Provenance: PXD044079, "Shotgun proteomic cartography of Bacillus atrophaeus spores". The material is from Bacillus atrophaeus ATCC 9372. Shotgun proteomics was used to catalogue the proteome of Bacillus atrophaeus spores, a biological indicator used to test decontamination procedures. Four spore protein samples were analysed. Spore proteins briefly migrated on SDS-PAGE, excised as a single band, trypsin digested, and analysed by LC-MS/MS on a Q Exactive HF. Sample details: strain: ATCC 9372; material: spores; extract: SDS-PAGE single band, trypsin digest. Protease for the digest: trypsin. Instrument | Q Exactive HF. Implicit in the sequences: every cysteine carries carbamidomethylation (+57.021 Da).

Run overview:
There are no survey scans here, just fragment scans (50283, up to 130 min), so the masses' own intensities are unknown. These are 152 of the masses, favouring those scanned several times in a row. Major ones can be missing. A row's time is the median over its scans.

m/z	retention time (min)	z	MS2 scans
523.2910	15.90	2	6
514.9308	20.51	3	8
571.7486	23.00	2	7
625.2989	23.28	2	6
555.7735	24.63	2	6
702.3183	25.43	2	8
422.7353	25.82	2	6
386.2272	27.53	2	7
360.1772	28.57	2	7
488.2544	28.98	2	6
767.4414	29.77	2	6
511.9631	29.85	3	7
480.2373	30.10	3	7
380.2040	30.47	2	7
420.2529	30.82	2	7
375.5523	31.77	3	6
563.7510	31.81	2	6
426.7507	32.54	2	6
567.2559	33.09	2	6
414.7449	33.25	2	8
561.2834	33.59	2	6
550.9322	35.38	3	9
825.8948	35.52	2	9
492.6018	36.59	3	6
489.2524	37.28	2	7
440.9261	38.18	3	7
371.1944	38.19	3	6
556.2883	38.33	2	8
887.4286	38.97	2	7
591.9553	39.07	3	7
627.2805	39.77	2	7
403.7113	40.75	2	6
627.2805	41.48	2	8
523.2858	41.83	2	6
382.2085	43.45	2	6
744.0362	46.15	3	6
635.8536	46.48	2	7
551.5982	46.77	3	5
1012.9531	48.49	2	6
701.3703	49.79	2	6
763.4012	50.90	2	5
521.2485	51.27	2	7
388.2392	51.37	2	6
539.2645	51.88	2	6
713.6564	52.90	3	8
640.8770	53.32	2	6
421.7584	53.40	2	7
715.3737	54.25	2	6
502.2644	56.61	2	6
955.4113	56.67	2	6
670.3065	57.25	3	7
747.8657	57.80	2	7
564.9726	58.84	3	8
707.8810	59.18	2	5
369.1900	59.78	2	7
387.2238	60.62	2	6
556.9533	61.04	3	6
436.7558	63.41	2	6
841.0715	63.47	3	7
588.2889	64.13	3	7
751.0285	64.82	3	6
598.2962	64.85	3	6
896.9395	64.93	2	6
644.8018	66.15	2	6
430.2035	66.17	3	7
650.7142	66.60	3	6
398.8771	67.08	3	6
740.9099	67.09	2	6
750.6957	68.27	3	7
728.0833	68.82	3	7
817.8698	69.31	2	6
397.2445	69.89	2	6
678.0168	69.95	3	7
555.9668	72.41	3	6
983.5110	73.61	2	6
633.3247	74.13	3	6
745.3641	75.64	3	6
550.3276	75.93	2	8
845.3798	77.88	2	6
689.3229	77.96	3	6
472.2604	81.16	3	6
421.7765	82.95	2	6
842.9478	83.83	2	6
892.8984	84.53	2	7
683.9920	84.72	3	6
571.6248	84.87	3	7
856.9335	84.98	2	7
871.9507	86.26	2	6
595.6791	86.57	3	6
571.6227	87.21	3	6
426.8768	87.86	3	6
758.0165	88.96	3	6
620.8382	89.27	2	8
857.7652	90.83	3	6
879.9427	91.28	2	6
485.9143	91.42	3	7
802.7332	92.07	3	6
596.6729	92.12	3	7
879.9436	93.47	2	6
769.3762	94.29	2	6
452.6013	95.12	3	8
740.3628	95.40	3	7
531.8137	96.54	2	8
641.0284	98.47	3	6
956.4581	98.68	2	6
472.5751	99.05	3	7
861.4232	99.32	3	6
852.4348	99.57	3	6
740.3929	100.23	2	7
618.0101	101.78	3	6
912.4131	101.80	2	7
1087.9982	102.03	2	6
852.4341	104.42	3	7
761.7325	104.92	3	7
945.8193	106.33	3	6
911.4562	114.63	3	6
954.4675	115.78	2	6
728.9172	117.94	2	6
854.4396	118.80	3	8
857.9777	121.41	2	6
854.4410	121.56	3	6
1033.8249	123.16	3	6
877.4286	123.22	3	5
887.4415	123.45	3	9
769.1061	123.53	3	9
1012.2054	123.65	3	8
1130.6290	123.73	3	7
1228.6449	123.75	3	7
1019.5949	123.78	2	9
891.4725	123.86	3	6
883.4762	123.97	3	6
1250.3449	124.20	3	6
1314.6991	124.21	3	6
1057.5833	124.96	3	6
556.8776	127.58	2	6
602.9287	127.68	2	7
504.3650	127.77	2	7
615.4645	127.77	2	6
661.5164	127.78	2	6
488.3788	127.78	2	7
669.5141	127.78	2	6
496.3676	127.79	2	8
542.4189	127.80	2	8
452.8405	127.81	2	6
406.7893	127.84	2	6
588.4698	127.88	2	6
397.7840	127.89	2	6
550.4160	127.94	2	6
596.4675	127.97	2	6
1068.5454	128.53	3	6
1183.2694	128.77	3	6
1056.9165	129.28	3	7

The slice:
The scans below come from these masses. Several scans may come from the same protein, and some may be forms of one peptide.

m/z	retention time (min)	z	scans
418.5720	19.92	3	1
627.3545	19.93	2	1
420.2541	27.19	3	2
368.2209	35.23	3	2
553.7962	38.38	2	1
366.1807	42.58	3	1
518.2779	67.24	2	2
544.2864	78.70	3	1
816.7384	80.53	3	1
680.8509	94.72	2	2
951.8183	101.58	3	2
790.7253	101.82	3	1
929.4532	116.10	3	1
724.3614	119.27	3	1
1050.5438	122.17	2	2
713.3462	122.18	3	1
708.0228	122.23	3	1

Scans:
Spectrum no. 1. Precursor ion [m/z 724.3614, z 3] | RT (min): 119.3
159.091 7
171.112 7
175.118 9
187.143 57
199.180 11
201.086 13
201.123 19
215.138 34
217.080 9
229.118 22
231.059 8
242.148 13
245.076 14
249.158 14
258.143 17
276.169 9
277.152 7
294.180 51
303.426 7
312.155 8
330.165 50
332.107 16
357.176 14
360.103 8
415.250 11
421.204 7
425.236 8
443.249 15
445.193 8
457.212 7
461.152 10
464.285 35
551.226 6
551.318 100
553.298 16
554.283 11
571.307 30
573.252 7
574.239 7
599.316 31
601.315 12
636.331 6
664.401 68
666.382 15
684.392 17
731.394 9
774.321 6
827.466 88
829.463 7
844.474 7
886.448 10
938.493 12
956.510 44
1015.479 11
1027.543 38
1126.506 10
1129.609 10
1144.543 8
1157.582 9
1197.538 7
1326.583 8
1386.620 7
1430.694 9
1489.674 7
ID: TLDIQLTDDEAEYISGIFK [99%]
Peak labels: 294.180 = y2 +FK, 464.285 = y4 +GI, 551.318 = y5 +S, 664.401 = y6 +I, 827.466 = y7 +Y, 956.510 = y8 +E, 1027.543 = y9 +A, 215.138 = b2 +TL, 330.165 = b3 +D, 443.249 = b4 +I, 571.307 = b5 +Q, 684.392 = b6 +L, 1144.543 = b10, 276.169 = y2-H2O, 277.152 = y2-NH3, 938.493 = y8-H2O, 312.155 = b3-H2O, 425.236 = b4-H2O, 553.298 = b5-H2O, 554.283 = b5-NH3, 666.382 = b6-H2O, 1489.674 = b13-H2O, 187.143 = a2, 171.112 = internal GI, 201.086 = internal EA, 201.123 = internal IS, 217.080 = internal TD, 229.118 = internal LD, 231.059 = internal DD, 242.148 = internal IQ, 245.076 = internal DE, 258.143 = internal ISG, 332.107 = internal TDD, 357.176 = internal DIQ, 360.103 = internal DDE, 421.204 = internal YISG, 445.193 = internal LTDD, 461.152 = internal TDDE

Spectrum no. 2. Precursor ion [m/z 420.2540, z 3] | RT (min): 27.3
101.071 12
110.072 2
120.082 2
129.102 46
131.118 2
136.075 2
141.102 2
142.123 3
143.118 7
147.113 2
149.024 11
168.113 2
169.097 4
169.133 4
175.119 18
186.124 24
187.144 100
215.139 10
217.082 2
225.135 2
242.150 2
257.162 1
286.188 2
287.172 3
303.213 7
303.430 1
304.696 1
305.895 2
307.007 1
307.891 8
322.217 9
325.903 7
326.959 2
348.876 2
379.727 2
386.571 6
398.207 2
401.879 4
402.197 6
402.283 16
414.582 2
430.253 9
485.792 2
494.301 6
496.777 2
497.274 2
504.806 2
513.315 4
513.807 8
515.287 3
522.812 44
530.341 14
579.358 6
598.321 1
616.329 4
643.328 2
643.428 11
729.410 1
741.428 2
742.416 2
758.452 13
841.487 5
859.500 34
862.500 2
ID: TLGKTDLQVKR [99%]
Peak labels: 175.119 = y1 +R, 303.213 = y2 +K, 402.283 = y3 +V, 530.341 = y4 +Q, 643.428 = y5 +L, 322.217 = y5²⁺, 758.452 = y6 +D, 379.727 = y6²⁺, 859.500 = y7 +T, 430.253 = y7²⁺, 494.301 = y8²⁺ +K, 522.812 = y9²⁺ +G, 348.876 = y9³⁺, 579.358 = y10²⁺ +L, 386.571 = y10³⁺, 215.139 = b2 +TL, 616.329 = b6, 729.410 = b7 +L, 286.188 = y2-NH3, 513.315 = y4-NH3, 257.162 = y4-NH3²⁺, 741.428 = y6-NH3, 841.487 = y7-H2O, 485.792 = y8-NH3²⁺, 513.807 = y9-H2O²⁺, 242.150 = b5-H2O²⁺, 598.321 = b6-H2O, 187.144 = a2, 414.582 = p-NH3³⁺, 186.124 = internal GK, 217.082 = internal TD, 287.172 = internal GKT, 402.197 = internal GKTD, 101.071 = immonium Q

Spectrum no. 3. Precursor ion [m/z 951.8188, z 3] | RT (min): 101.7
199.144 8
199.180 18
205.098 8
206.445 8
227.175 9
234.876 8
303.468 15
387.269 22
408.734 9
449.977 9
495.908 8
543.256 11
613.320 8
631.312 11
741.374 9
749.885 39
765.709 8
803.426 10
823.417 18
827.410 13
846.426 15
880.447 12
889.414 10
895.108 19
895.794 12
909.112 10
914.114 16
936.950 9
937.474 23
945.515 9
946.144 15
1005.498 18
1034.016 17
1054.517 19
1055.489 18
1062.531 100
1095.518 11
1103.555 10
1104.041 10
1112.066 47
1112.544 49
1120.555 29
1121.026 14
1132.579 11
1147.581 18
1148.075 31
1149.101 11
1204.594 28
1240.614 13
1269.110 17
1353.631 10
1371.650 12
ID: IGFGANAVGGHNLFPNLNDETGRDLVR [90%]
Peak labels: 387.269 = y3 +LVR, 408.734 = y7²⁺, 945.515 = y8 +E, 749.885 = y13²⁺, 823.417 = y14²⁺ +F, 1005.498 = y17²⁺ +HNL, 1034.016 = y18²⁺ +G, 1062.531 = y19²⁺ +G, 1112.066 = y20²⁺ +V, 1147.581 = y21²⁺ +A, 1204.594 = y22²⁺ +N, 895.108 = y25³⁺ +FGA, 914.114 = y26³⁺ +G, 631.312 = b7, 1095.518 = b12, 741.374 = y13-NH3²⁺, 1103.555 = y20-NH3²⁺, 543.256 = b6-NH3, 613.320 = b7-H2O, 827.410 = b10-NH3, 946.144 = p-NH3³⁺, 205.098 = internal GF, 1148.075 = y21²⁺ iso1

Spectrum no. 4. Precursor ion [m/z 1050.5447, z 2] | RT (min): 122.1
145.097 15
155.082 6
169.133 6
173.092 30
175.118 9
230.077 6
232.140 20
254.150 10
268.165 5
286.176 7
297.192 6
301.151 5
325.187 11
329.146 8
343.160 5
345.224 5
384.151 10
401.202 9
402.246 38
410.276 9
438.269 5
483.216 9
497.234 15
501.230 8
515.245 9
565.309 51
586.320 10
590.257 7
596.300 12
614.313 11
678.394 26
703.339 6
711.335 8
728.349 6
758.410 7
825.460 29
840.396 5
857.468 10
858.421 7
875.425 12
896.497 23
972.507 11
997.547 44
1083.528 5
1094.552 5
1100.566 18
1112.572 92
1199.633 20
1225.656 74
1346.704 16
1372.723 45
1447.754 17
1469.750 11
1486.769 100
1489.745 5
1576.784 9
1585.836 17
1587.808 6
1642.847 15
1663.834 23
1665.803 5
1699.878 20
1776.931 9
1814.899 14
ID: TALDGGVNFIDTAFIYGLGR [99%]
Peak labels: 175.118 = y1 +R, 232.140 = y2 +G, 345.224 = y3 +L, 402.246 = y4 +G, 565.309 = y5 +Y, 678.394 = y6 +I, 825.460 = y7 +F, 896.497 = y8 +A, 997.547 = y9 +T, 1112.572 = y10 +D, 1225.656 = y11 +I, 1372.723 = y12 +F, 1486.769 = y13 +N, 1585.836 = y14 +V, 1642.847 = y15 +G, 1699.878 = y16 +G, 1814.899 = y17 +D, 173.092 = b2 +TA, 286.176 = b3 +L, 401.202 = b4 +D, 515.245 = b6 +GG, 614.313 = b7 +V, 728.349 = b8 +N, 875.425 = b9 +F, 1094.552 = y10-H2O, 1469.750 = y13-NH3, 155.082 = b2-H2O, 268.165 = b3-H2O, 497.234 = b6-H2O, 596.300 = b7-H2O, 711.335 = b8-NH3, 145.097 = a2, 586.320 = a7, 230.077 = internal DGG, 329.146 = internal DGGV, 343.160 = internal LDGG

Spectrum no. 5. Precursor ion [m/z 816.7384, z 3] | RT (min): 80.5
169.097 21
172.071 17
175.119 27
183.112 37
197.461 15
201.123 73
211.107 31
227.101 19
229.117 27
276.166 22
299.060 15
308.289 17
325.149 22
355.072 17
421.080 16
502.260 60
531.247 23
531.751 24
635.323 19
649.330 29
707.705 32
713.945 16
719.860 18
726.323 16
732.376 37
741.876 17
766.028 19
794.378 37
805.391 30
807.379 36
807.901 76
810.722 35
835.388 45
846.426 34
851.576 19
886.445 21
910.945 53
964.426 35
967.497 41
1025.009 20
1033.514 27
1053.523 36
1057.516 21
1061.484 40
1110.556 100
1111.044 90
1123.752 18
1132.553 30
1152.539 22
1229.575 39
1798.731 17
ID: EVNGDIELDNSREFLRGEVEK [90%]
Peak labels: 732.376 = y12²⁺, 846.426 = y14²⁺ +LD, 910.945 = y15²⁺ +E, 967.497 = y16²⁺ +I, 1025.009 = y17²⁺ +D, 1053.523 = y18²⁺ +G, 1110.556 = y19²⁺ +N, 229.117 = b2 +EV, 211.107 = b2-H2O, 325.149 = b3-H2O, 201.123 = a2, 810.722 = p-H2O³⁺

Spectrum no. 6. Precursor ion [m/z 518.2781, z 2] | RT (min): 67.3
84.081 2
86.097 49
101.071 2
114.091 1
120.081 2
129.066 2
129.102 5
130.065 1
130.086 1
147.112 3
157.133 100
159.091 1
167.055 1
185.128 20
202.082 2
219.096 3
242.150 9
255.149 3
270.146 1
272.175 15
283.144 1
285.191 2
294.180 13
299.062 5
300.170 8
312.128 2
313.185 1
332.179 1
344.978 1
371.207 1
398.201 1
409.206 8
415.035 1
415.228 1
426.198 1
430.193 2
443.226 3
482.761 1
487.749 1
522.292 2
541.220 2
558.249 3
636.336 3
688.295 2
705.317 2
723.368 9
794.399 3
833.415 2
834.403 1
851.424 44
ID: AIGASNLDFK [99%]
Peak labels: 147.112 = y1 +K, 294.180 = y2 +F, 409.206 = y3 +D, 522.292 = y4 +L, 636.336 = y5 +N, 723.368 = y6 +S, 794.399 = y7 +A, 851.424 = y8 +G, 482.761 = y9²⁺ +I, 185.128 = b2 +AI, 242.150 = b3 +G, 313.185 = b4 +A, 129.102 = y1-H2O, 130.086 = y1-NH3, 833.415 = y8-H2O, 834.403 = y8-NH3, 157.133 = a2, 285.191 = a4, 101.071 = internal GA-CO, 129.066 = internal GA, 202.082 = internal SN, 430.193 = internal SNLD, 84.081 = immonium K-NH3, 86.097 = immonium L/I, 120.081 = immonium F

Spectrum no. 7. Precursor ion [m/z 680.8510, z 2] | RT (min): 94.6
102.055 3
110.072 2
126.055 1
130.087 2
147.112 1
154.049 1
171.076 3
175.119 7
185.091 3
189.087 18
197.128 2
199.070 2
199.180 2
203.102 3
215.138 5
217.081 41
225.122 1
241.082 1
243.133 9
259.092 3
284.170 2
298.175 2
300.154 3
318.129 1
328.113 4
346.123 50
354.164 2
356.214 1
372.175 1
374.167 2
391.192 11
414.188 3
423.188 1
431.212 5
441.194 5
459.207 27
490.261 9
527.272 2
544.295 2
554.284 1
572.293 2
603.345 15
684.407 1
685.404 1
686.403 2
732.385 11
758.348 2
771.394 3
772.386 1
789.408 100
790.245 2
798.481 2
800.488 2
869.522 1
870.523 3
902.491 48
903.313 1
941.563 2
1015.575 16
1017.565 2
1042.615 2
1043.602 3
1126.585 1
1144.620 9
ID: SEELIGEIVSER [99%]
Peak labels: 175.119 = y1 +R, 391.192 = y3 +SE, 490.261 = y4 +V, 603.345 = y5 +I, 732.385 = y6 +E, 789.408 = y7 +G, 902.491 = y8 +I, 1015.575 = y9 +L, 1144.620 = y10 +E, 217.081 = b2 +SE, 346.123 = b3 +E, 459.207 = b4 +L, 572.293 = b5 +I, 758.348 = b7 +GE, 374.167 = y3-NH3, 771.394 = y7-H2O, 772.386 = y7-NH3, 199.070 = b2-H2O, 328.113 = b3-H2O, 441.194 = b4-H2O, 554.284 = b5-H2O, 189.087 = a2, 318.129 = a3, 431.212 = a4, 544.295 = a5, 215.138 = internal EL-CO, 225.122 = internal EL-H2O, 241.082 = internal EE-H2O, 243.133 = internal EL, 259.092 = internal EE, 300.154 = internal IGE, 354.164 = internal EEL-H2O, 356.214 = internal ELI, 372.175 = internal EEL, 102.055 = immonium E

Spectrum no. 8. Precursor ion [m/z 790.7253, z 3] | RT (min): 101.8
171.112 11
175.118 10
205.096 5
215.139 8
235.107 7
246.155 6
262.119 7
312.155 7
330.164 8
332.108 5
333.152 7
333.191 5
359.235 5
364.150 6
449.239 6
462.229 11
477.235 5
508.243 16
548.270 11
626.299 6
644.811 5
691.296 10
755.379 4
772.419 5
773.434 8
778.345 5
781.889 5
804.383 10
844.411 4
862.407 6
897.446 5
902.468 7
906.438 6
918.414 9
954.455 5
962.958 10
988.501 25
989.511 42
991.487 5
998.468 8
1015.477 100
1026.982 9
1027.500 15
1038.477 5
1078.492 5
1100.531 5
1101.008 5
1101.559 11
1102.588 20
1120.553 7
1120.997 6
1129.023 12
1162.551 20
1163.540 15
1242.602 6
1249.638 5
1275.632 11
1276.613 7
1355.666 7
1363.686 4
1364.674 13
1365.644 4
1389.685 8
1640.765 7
Compared with scan 3, the neutral mass is about 483.28 Da lighter. Shifted by that mass, divided by the ion's charge: that scan's y8 to 462.229 (y4 here), y13²⁺ to 508.243 (y9²⁺ here), y22²⁺ to 962.958 (y18²⁺ here).
ID: IGFGANAVGGHNLFPNLNDETGR [99%]
Peak labels: 175.118 = y1 +R, 333.191 = y3 +TG, 462.229 = y4 +E, 691.296 = y6 +ND, 804.383 = y7 +L, 918.414 = y8 +N, 1015.477 = y9 +P, 508.243 = y9²⁺, 1162.551 = y10 +F, 1275.632 = y11 +L, 1389.685 = y12 +N, 1640.765 = y15 +GGH, 962.958 = y18²⁺ +NAV, 998.468 = y19²⁺ +A, 1026.982 = y20²⁺ +G, 1100.531 = y21²⁺ +F, 1129.023 = y22²⁺ +G, 171.112 = b2 +IG, 548.270 = b12²⁺, 1355.666 = b14 +LF, 897.446 = b18²⁺, 954.455 = y18-NH3²⁺, 1078.492 = b12-NH3, 205.096 = internal GF, 262.119 = internal GFG, 333.152 = internal GFGA

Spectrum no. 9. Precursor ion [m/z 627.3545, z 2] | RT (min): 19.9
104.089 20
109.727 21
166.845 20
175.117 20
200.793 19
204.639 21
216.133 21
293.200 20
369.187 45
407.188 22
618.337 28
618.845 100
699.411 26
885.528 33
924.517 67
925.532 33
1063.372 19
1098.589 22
ID: RPDQLKNNLR [60%]
Peak labels: 175.117 = y1 +R, 885.528 = y7, 369.187 = b3 +RPD, 618.845 = p-NH3²⁺

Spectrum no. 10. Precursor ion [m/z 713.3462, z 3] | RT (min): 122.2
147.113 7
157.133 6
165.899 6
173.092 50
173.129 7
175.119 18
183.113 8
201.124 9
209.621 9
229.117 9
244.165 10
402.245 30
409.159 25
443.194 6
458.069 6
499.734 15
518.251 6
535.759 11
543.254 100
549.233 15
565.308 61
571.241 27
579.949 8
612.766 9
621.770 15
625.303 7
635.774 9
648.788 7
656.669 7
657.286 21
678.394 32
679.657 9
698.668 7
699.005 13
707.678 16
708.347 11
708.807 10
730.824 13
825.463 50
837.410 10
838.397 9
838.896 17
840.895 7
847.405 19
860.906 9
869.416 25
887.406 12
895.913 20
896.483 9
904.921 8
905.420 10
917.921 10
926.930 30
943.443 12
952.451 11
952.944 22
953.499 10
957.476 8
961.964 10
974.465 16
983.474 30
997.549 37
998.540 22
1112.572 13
Against scan 4, this peptide measures about 37.94 Da heavier. The peaks in common include scan 4's b2, y1, y4, y5, y6, y7 and y9.
ID: TALDGGVNFIDTAFIYGLGR with a calcium ion in place of two protons (+37.947 Da) (unlocalised) [90%]
Peak labels: 175.119 = y1 +R, 402.245 = y4 +GLG, 565.308 = y5 +Y, 678.394 = y6 +I, 825.463 = y7 +F, 997.549 = y9 +TA, 840.895 = y15²⁺, 869.416 = y16²⁺ +G, 926.930 = y17²⁺ +D, 983.474 = y18²⁺ +L, 173.092 = b2 +TA, 860.906 = y16-NH3²⁺, 917.921 = y17-H2O²⁺, 974.465 = y18-H2O²⁺, 707.678 = p-NH3³⁺, 201.124 = internal LD-CO, 229.117 = internal LD

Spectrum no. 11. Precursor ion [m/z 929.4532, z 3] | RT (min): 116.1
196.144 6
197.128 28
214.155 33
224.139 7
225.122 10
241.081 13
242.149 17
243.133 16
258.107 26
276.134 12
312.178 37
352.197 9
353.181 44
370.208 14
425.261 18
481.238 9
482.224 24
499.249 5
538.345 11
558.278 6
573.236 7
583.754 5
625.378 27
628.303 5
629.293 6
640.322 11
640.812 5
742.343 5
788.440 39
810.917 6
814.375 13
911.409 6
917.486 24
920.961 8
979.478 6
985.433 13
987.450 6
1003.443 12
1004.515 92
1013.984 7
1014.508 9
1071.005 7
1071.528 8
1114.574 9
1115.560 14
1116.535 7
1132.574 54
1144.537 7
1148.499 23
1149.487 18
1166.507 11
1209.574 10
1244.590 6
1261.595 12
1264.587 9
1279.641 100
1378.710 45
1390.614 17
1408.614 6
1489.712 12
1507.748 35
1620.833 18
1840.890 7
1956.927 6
ID: QLQEFNADGYLEVFQSEYSLIHR [99%]
Peak labels: 312.178 = y2 +HR, 425.261 = y3 +I, 538.345 = y4 +L, 625.378 = y5 +S, 788.440 = y6 +Y, 917.486 = y7 +E, 1004.515 = y8 +S, 1132.574 = y9 +Q, 1279.641 = y10 +F, 640.322 = y10²⁺, 1378.710 = y11 +V, 1507.748 = y12 +E, 1620.833 = y13 +L, 810.917 = y13²⁺, 1840.890 = y15 +GY, 920.961 = y15²⁺, 1013.984 = y17²⁺ +AD, 1071.005 = y18²⁺ +N, 1144.537 = y19²⁺ +F, 242.149 = b2 +QL, 370.208 = b3 +Q, 499.249 = b4 +E, 1003.443 = b9, 1166.507 = b10 +Y, 1408.614 = b12 +LE, 1114.574 = y9-H2O, 1115.560 = y9-NH3, 558.278 = y9-NH3²⁺, 1264.587 = y21-NH3²⁺, 224.139 = b2-H2O, 225.122 = b2-NH3, 352.197 = b3-H2O, 353.181 = b3-NH3, 481.238 = b4-H2O, 482.224 = b4-NH3, 628.303 = b5-H2O, 629.293 = b5-NH3, 742.343 = b6-H2O, 814.375 = b7-NH3, 985.433 = b9-H2O, 1148.499 = b10-H2O, 1149.487 = b10-NH3, 1261.595 = b11-H2O, 1390.614 = b12-H2O, 1489.712 = b13-H2O, 214.155 = a2, 243.133 = internal LE, 258.107 = internal QE, 276.134 = internal FQ

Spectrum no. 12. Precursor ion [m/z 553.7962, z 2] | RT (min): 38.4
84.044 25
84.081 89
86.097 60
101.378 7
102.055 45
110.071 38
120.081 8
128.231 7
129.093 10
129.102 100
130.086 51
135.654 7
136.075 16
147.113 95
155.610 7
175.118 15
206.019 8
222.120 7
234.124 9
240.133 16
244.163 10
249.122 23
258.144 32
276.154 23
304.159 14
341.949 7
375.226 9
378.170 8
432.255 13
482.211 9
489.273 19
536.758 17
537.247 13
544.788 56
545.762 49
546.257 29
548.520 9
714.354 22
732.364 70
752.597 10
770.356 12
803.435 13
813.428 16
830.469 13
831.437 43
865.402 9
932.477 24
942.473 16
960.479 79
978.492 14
ID: EFLRGEVEK [99%]
Peak labels: 147.113 = y1 +K, 276.154 = y2 +E, 375.226 = y3 +V, 830.469 = y7, 489.273 = y8²⁺ +F, 732.364 = b6, 831.437 = b7 +V, 960.479 = b8 +E, 129.102 = y1-H2O, 130.086 = y1-NH3, 258.144 = y2-H2O, 714.354 = b6-H2O, 813.428 = b7-H2O, 942.473 = b8-H2O, 102.055 = a1, 249.122 = a2, 803.435 = a7, 932.477 = a8, 544.788 = p-H2O²⁺, 84.044 = immonium E-H2O, 84.081 = immonium K-NH3, 86.097 = immonium L/I, 120.081 = immonium F

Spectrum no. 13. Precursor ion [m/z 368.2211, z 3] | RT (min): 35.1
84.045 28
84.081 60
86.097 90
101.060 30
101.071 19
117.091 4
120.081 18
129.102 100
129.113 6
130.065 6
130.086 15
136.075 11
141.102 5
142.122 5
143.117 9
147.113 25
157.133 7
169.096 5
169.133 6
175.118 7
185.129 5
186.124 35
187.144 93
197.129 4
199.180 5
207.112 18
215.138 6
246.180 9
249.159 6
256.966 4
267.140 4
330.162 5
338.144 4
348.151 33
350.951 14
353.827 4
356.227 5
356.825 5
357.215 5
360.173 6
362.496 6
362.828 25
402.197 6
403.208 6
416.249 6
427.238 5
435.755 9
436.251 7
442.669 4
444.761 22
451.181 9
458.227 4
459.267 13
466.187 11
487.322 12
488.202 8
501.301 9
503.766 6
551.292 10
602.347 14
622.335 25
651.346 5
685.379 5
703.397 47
Against scan 2, this peptide measures about 156.10 Da lighter. Recurring here: that scan's b2. Shifted by that mass: that scan's y2 to 147.113 (y1 here), y3 to 246.180 (y2 here), y5 to 487.322 (y4 here), y6 to 602.347 (y5 here), y7 to 703.397 (y6 here).
ID: TLGKTDLQVK [99%]
Peak labels: 147.113 = y1 +K, 246.180 = y2 +V, 487.322 = y4 +LQ, 602.347 = y5 +D, 703.397 = y6 +T, 416.249 = y7²⁺ +K, 444.761 = y8²⁺ +G, 215.138 = b2 +TL, 501.301 = b5 +GKT, 129.102 = y1-H2O, 130.086 = y1-NH3, 356.227 = y3-H2O, 357.215 = y3-NH3, 685.379 = y6-H2O, 435.755 = y8-H2O²⁺, 436.251 = y8-NH3²⁺, 197.129 = b2-H2O, 187.144 = a2, 330.162 = internal TDL, 402.197 = internal GKTD, 84.045 = immonium Q-NH3, 84.081 = immonium K-NH3, 86.097 = immonium L/I, 101.071 = immonium Q

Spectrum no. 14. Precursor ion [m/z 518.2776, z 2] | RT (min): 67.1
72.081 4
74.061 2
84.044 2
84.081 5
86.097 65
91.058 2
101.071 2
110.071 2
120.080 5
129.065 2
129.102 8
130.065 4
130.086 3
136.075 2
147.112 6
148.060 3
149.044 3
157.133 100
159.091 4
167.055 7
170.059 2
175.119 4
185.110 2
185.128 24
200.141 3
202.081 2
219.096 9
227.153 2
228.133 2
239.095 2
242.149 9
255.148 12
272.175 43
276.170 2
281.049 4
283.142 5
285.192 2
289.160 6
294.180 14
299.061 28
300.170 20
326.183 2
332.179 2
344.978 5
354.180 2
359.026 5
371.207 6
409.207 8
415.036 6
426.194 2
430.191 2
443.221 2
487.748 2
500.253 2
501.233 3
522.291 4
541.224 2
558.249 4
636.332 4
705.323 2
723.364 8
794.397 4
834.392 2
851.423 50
Same precursor as scan 6 and at about the same time. The peaks in common include that scan's y1, y2, y3, y4, y5, y6, y7 and y8.
ID: AIGASNLDFK [99%]
Peak labels: 147.112 = y1 +K, 294.180 = y2 +F, 409.207 = y3 +D, 522.291 = y4 +L, 636.332 = y5 +N, 723.364 = y6 +S, 794.397 = y7 +A, 851.423 = y8 +G, 185.128 = b2 +AI, 242.149 = b3 +G, 129.102 = y1-H2O, 130.086 = y1-NH3, 276.170 = y2-H2O, 834.392 = y8-NH3, 157.133 = a2, 101.071 = internal GA-CO, 129.065 = internal GA, 202.081 = internal SN, 228.133 = internal NL, 430.191 = internal SNLD, 84.081 = immonium K-NH3, 86.097 = immonium L/I, 120.080 = immonium F

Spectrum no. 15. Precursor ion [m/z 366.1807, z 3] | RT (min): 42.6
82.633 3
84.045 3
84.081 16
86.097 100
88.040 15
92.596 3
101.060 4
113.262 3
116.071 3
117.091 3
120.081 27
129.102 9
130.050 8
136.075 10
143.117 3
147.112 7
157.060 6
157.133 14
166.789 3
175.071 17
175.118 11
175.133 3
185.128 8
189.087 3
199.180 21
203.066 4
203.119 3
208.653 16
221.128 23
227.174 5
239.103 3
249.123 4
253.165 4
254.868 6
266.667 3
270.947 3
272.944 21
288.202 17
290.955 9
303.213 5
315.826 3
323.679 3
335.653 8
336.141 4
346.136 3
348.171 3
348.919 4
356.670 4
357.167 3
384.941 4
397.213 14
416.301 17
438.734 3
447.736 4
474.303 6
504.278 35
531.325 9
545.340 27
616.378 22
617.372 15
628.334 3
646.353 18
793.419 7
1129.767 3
ID: DSTFDDIRK [99%]
Peak labels: 147.112 = y1 +K, 303.213 = y2 +R, 416.301 = y3 +I, 208.653 = y3²⁺, 531.325 = y4 +D, 646.353 = y5 +D, 323.679 = y5²⁺, 793.419 = y6 +F, 397.213 = y6²⁺, 447.736 = y7²⁺ +T, 203.066 = b2 +DS, 129.102 = y1-H2O, 628.334 = y5-H2O, 438.734 = y7-H2O²⁺, 88.040 = a1, 175.071 = a2, 189.087 = internal ST, 221.128 = internal TF-CO, 249.123 = internal TF, 84.081 = immonium K-NH3, 86.097 = immonium L/I, 120.081 = immonium F

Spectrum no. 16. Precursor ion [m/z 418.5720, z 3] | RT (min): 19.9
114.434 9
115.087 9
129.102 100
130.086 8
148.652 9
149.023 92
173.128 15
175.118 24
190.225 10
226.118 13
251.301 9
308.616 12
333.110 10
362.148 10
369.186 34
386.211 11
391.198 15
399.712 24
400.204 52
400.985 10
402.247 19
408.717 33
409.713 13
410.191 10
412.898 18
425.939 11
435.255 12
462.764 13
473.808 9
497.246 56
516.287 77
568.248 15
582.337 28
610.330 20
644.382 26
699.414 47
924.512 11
ID: RPDQLKNNLR [90%]
Peak labels: 175.118 = y1 +R, 402.247 = y3 +NL, 516.287 = y4 +N, 644.382 = y5 +K, 369.186 = b3 +RPD, 497.246 = b4 +Q, 610.330 = b5 +L, 582.337 = a5, 412.898 = p-NH3³⁺

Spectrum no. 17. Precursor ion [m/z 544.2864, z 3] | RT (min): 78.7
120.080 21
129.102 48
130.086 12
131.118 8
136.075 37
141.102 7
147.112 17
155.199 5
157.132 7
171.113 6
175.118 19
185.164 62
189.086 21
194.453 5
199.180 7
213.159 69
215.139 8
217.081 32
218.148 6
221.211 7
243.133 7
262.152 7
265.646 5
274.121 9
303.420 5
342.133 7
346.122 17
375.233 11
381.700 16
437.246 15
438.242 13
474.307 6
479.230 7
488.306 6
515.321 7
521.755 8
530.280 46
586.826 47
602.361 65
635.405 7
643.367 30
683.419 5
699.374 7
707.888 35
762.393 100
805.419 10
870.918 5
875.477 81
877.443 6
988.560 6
Relative to scan 7, this peptide measures about 270.15 Da heavier. Shared peaks include scan 7's b2, b3 and y1.
ID: SEELIGEIVSERGGR [90%]
Peak labels: 175.118 = y1 +R, 437.246 = y8²⁺, 530.280 = y10²⁺ +GE, 586.826 = y11²⁺ +I, 643.367 = y12²⁺ +L, 707.888 = y13²⁺ +E, 217.081 = b2 +SE, 346.122 = b3 +E, 699.374 = y13-NH3²⁺, 189.086 = a2

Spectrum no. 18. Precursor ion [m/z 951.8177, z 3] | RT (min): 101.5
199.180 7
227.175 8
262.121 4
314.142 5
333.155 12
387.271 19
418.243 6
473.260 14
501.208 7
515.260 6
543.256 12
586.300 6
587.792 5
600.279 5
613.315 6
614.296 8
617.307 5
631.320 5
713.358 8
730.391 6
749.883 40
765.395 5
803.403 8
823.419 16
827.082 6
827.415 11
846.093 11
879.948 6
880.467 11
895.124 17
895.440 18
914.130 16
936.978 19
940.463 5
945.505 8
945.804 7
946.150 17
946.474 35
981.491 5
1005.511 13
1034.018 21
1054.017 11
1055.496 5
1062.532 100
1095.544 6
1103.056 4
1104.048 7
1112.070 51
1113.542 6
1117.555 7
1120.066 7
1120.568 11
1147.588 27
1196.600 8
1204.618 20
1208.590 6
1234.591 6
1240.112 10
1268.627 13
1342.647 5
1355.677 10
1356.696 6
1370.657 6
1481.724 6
The same precursor as scan 3 and at about the same time. Recurring here: scan 3's y13²⁺, y14²⁺, y17²⁺, y18²⁺, y19²⁺, y20²⁺, y21²⁺ and y22²⁺.
ID: IGFGANAVGGHNLFPNLNDETGRDLVR [99%]
Peak labels: 387.271 = y3 +LVR, 945.505 = y8, 473.260 = y8²⁺, 587.792 = y10²⁺ +ND, 749.883 = y13²⁺ +PNL, 823.419 = y14²⁺ +F, 879.948 = y15²⁺ +L, 936.978 = y16²⁺ +N, 1005.511 = y17²⁺ +H, 1034.018 = y18²⁺ +G, 1062.532 = y19²⁺ +G, 1112.070 = y20²⁺ +V, 1147.588 = y21²⁺ +A, 1204.618 = y22²⁺ +N, 1240.112 = y23²⁺ +A, 1268.627 = y24²⁺ +G, 846.093 = y24³⁺, 1370.657 = y26²⁺ +GF, 631.320 = b7, 730.391 = b8 +V, 981.491 = b11 +GGH, 1095.544 = b12 +N, 1355.677 = b14 +LF, 1481.724 = y13-NH3, 1054.017 = y19-NH3²⁺, 1103.056 = y20-H2O²⁺, 543.256 = b6-NH3, 613.315 = b7-H2O, 614.296 = b7-NH3, 713.358 = b8-NH3, 827.415 = b10-NH3, 946.474 = b19-NH3²⁺, 945.804 = p-H2O³⁺, 946.150 = p-NH3³⁺, 333.155 = internal GFGA

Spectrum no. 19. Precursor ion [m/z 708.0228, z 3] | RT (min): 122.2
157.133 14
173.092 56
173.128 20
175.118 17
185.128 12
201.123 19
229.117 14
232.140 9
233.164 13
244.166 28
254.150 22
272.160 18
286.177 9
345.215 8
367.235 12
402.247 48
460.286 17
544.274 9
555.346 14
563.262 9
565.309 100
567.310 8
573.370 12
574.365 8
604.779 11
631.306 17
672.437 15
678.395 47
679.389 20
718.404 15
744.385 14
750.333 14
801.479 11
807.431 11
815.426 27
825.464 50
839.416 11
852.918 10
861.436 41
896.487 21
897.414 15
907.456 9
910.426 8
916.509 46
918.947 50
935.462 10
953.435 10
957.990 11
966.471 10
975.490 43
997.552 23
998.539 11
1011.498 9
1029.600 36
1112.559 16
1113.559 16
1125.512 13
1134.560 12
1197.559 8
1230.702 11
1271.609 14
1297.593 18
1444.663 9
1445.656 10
ID: unassigned

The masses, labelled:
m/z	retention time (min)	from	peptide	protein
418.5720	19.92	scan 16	RPDQLKNNLR	Ion channel associated enzyme (A0ABM5M4F4)
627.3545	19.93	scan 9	RPDQLKNNLR (uncertain)	Ion channel associated enzyme (A0ABM5M4F4), if the peptide is right
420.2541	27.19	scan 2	TLGKTDLQVKR	Ion channel associated enzyme (A0ABM5M4F4)
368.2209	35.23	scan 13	TLGKTDLQVK	Ion channel associated enzyme (A0ABM5M4F4)
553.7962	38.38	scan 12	EFLRGEVEK	Ion channel associated enzyme (A0ABM5M4F4)
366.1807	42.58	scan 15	DSTFDDIRK	Ion channel associated enzyme (A0ABM5M4F4)
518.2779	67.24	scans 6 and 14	AIGASNLDFK	Ion channel associated enzyme (A0ABM5M4F4)
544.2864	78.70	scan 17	SEELIGEIVSERGGR	Ion channel associated enzyme (A0ABM5M4F4)
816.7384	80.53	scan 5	EVNGDIELDNSREFLRGEVEK	Ion channel associated enzyme (A0ABM5M4F4)
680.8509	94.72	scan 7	SEELIGEIVSER	Ion channel associated enzyme (A0ABM5M4F4)
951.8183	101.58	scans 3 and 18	IGFGANAVGGHNLFPNLNDETGRDLVR	Ion channel associated enzyme (A0ABM5M4F4)
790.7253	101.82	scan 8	IGFGANAVGGHNLFPNLNDETGR	Ion channel associated enzyme (A0ABM5M4F4)
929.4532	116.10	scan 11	QLQEFNADGYLEVFQSEYSLIHR	Ion channel associated enzyme (A0ABM5M4F4)
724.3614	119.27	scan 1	TLDIQLTDDEAEYISGIFK	Ion channel associated enzyme (A0ABM5M4F4)
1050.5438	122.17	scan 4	TALDGGVNFIDTAFIYGLGR	Ion channel associated enzyme (A0ABM5M4F4)
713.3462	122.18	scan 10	TALDGGVNFIDTAFIYGLGR + a calcium ion in place of two protons (+37.947 Da) (site open)	Ion channel associated enzyme (A0ABM5M4F4)
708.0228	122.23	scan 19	not assigned	-

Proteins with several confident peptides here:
- Scans 1, 2, 3, 4, 5, 6, 7, 8, 10, 11, 12, 13, 14, 15, 16, 17 and 18: 14 peptides of Ion channel associated enzyme (BATR1942_20010, A0ABM5M4F4). These scans cover residues 6-78, 91-111, 153-185, 220-228 and 282-310 of its 310 residues. Scan 9 may belong here too.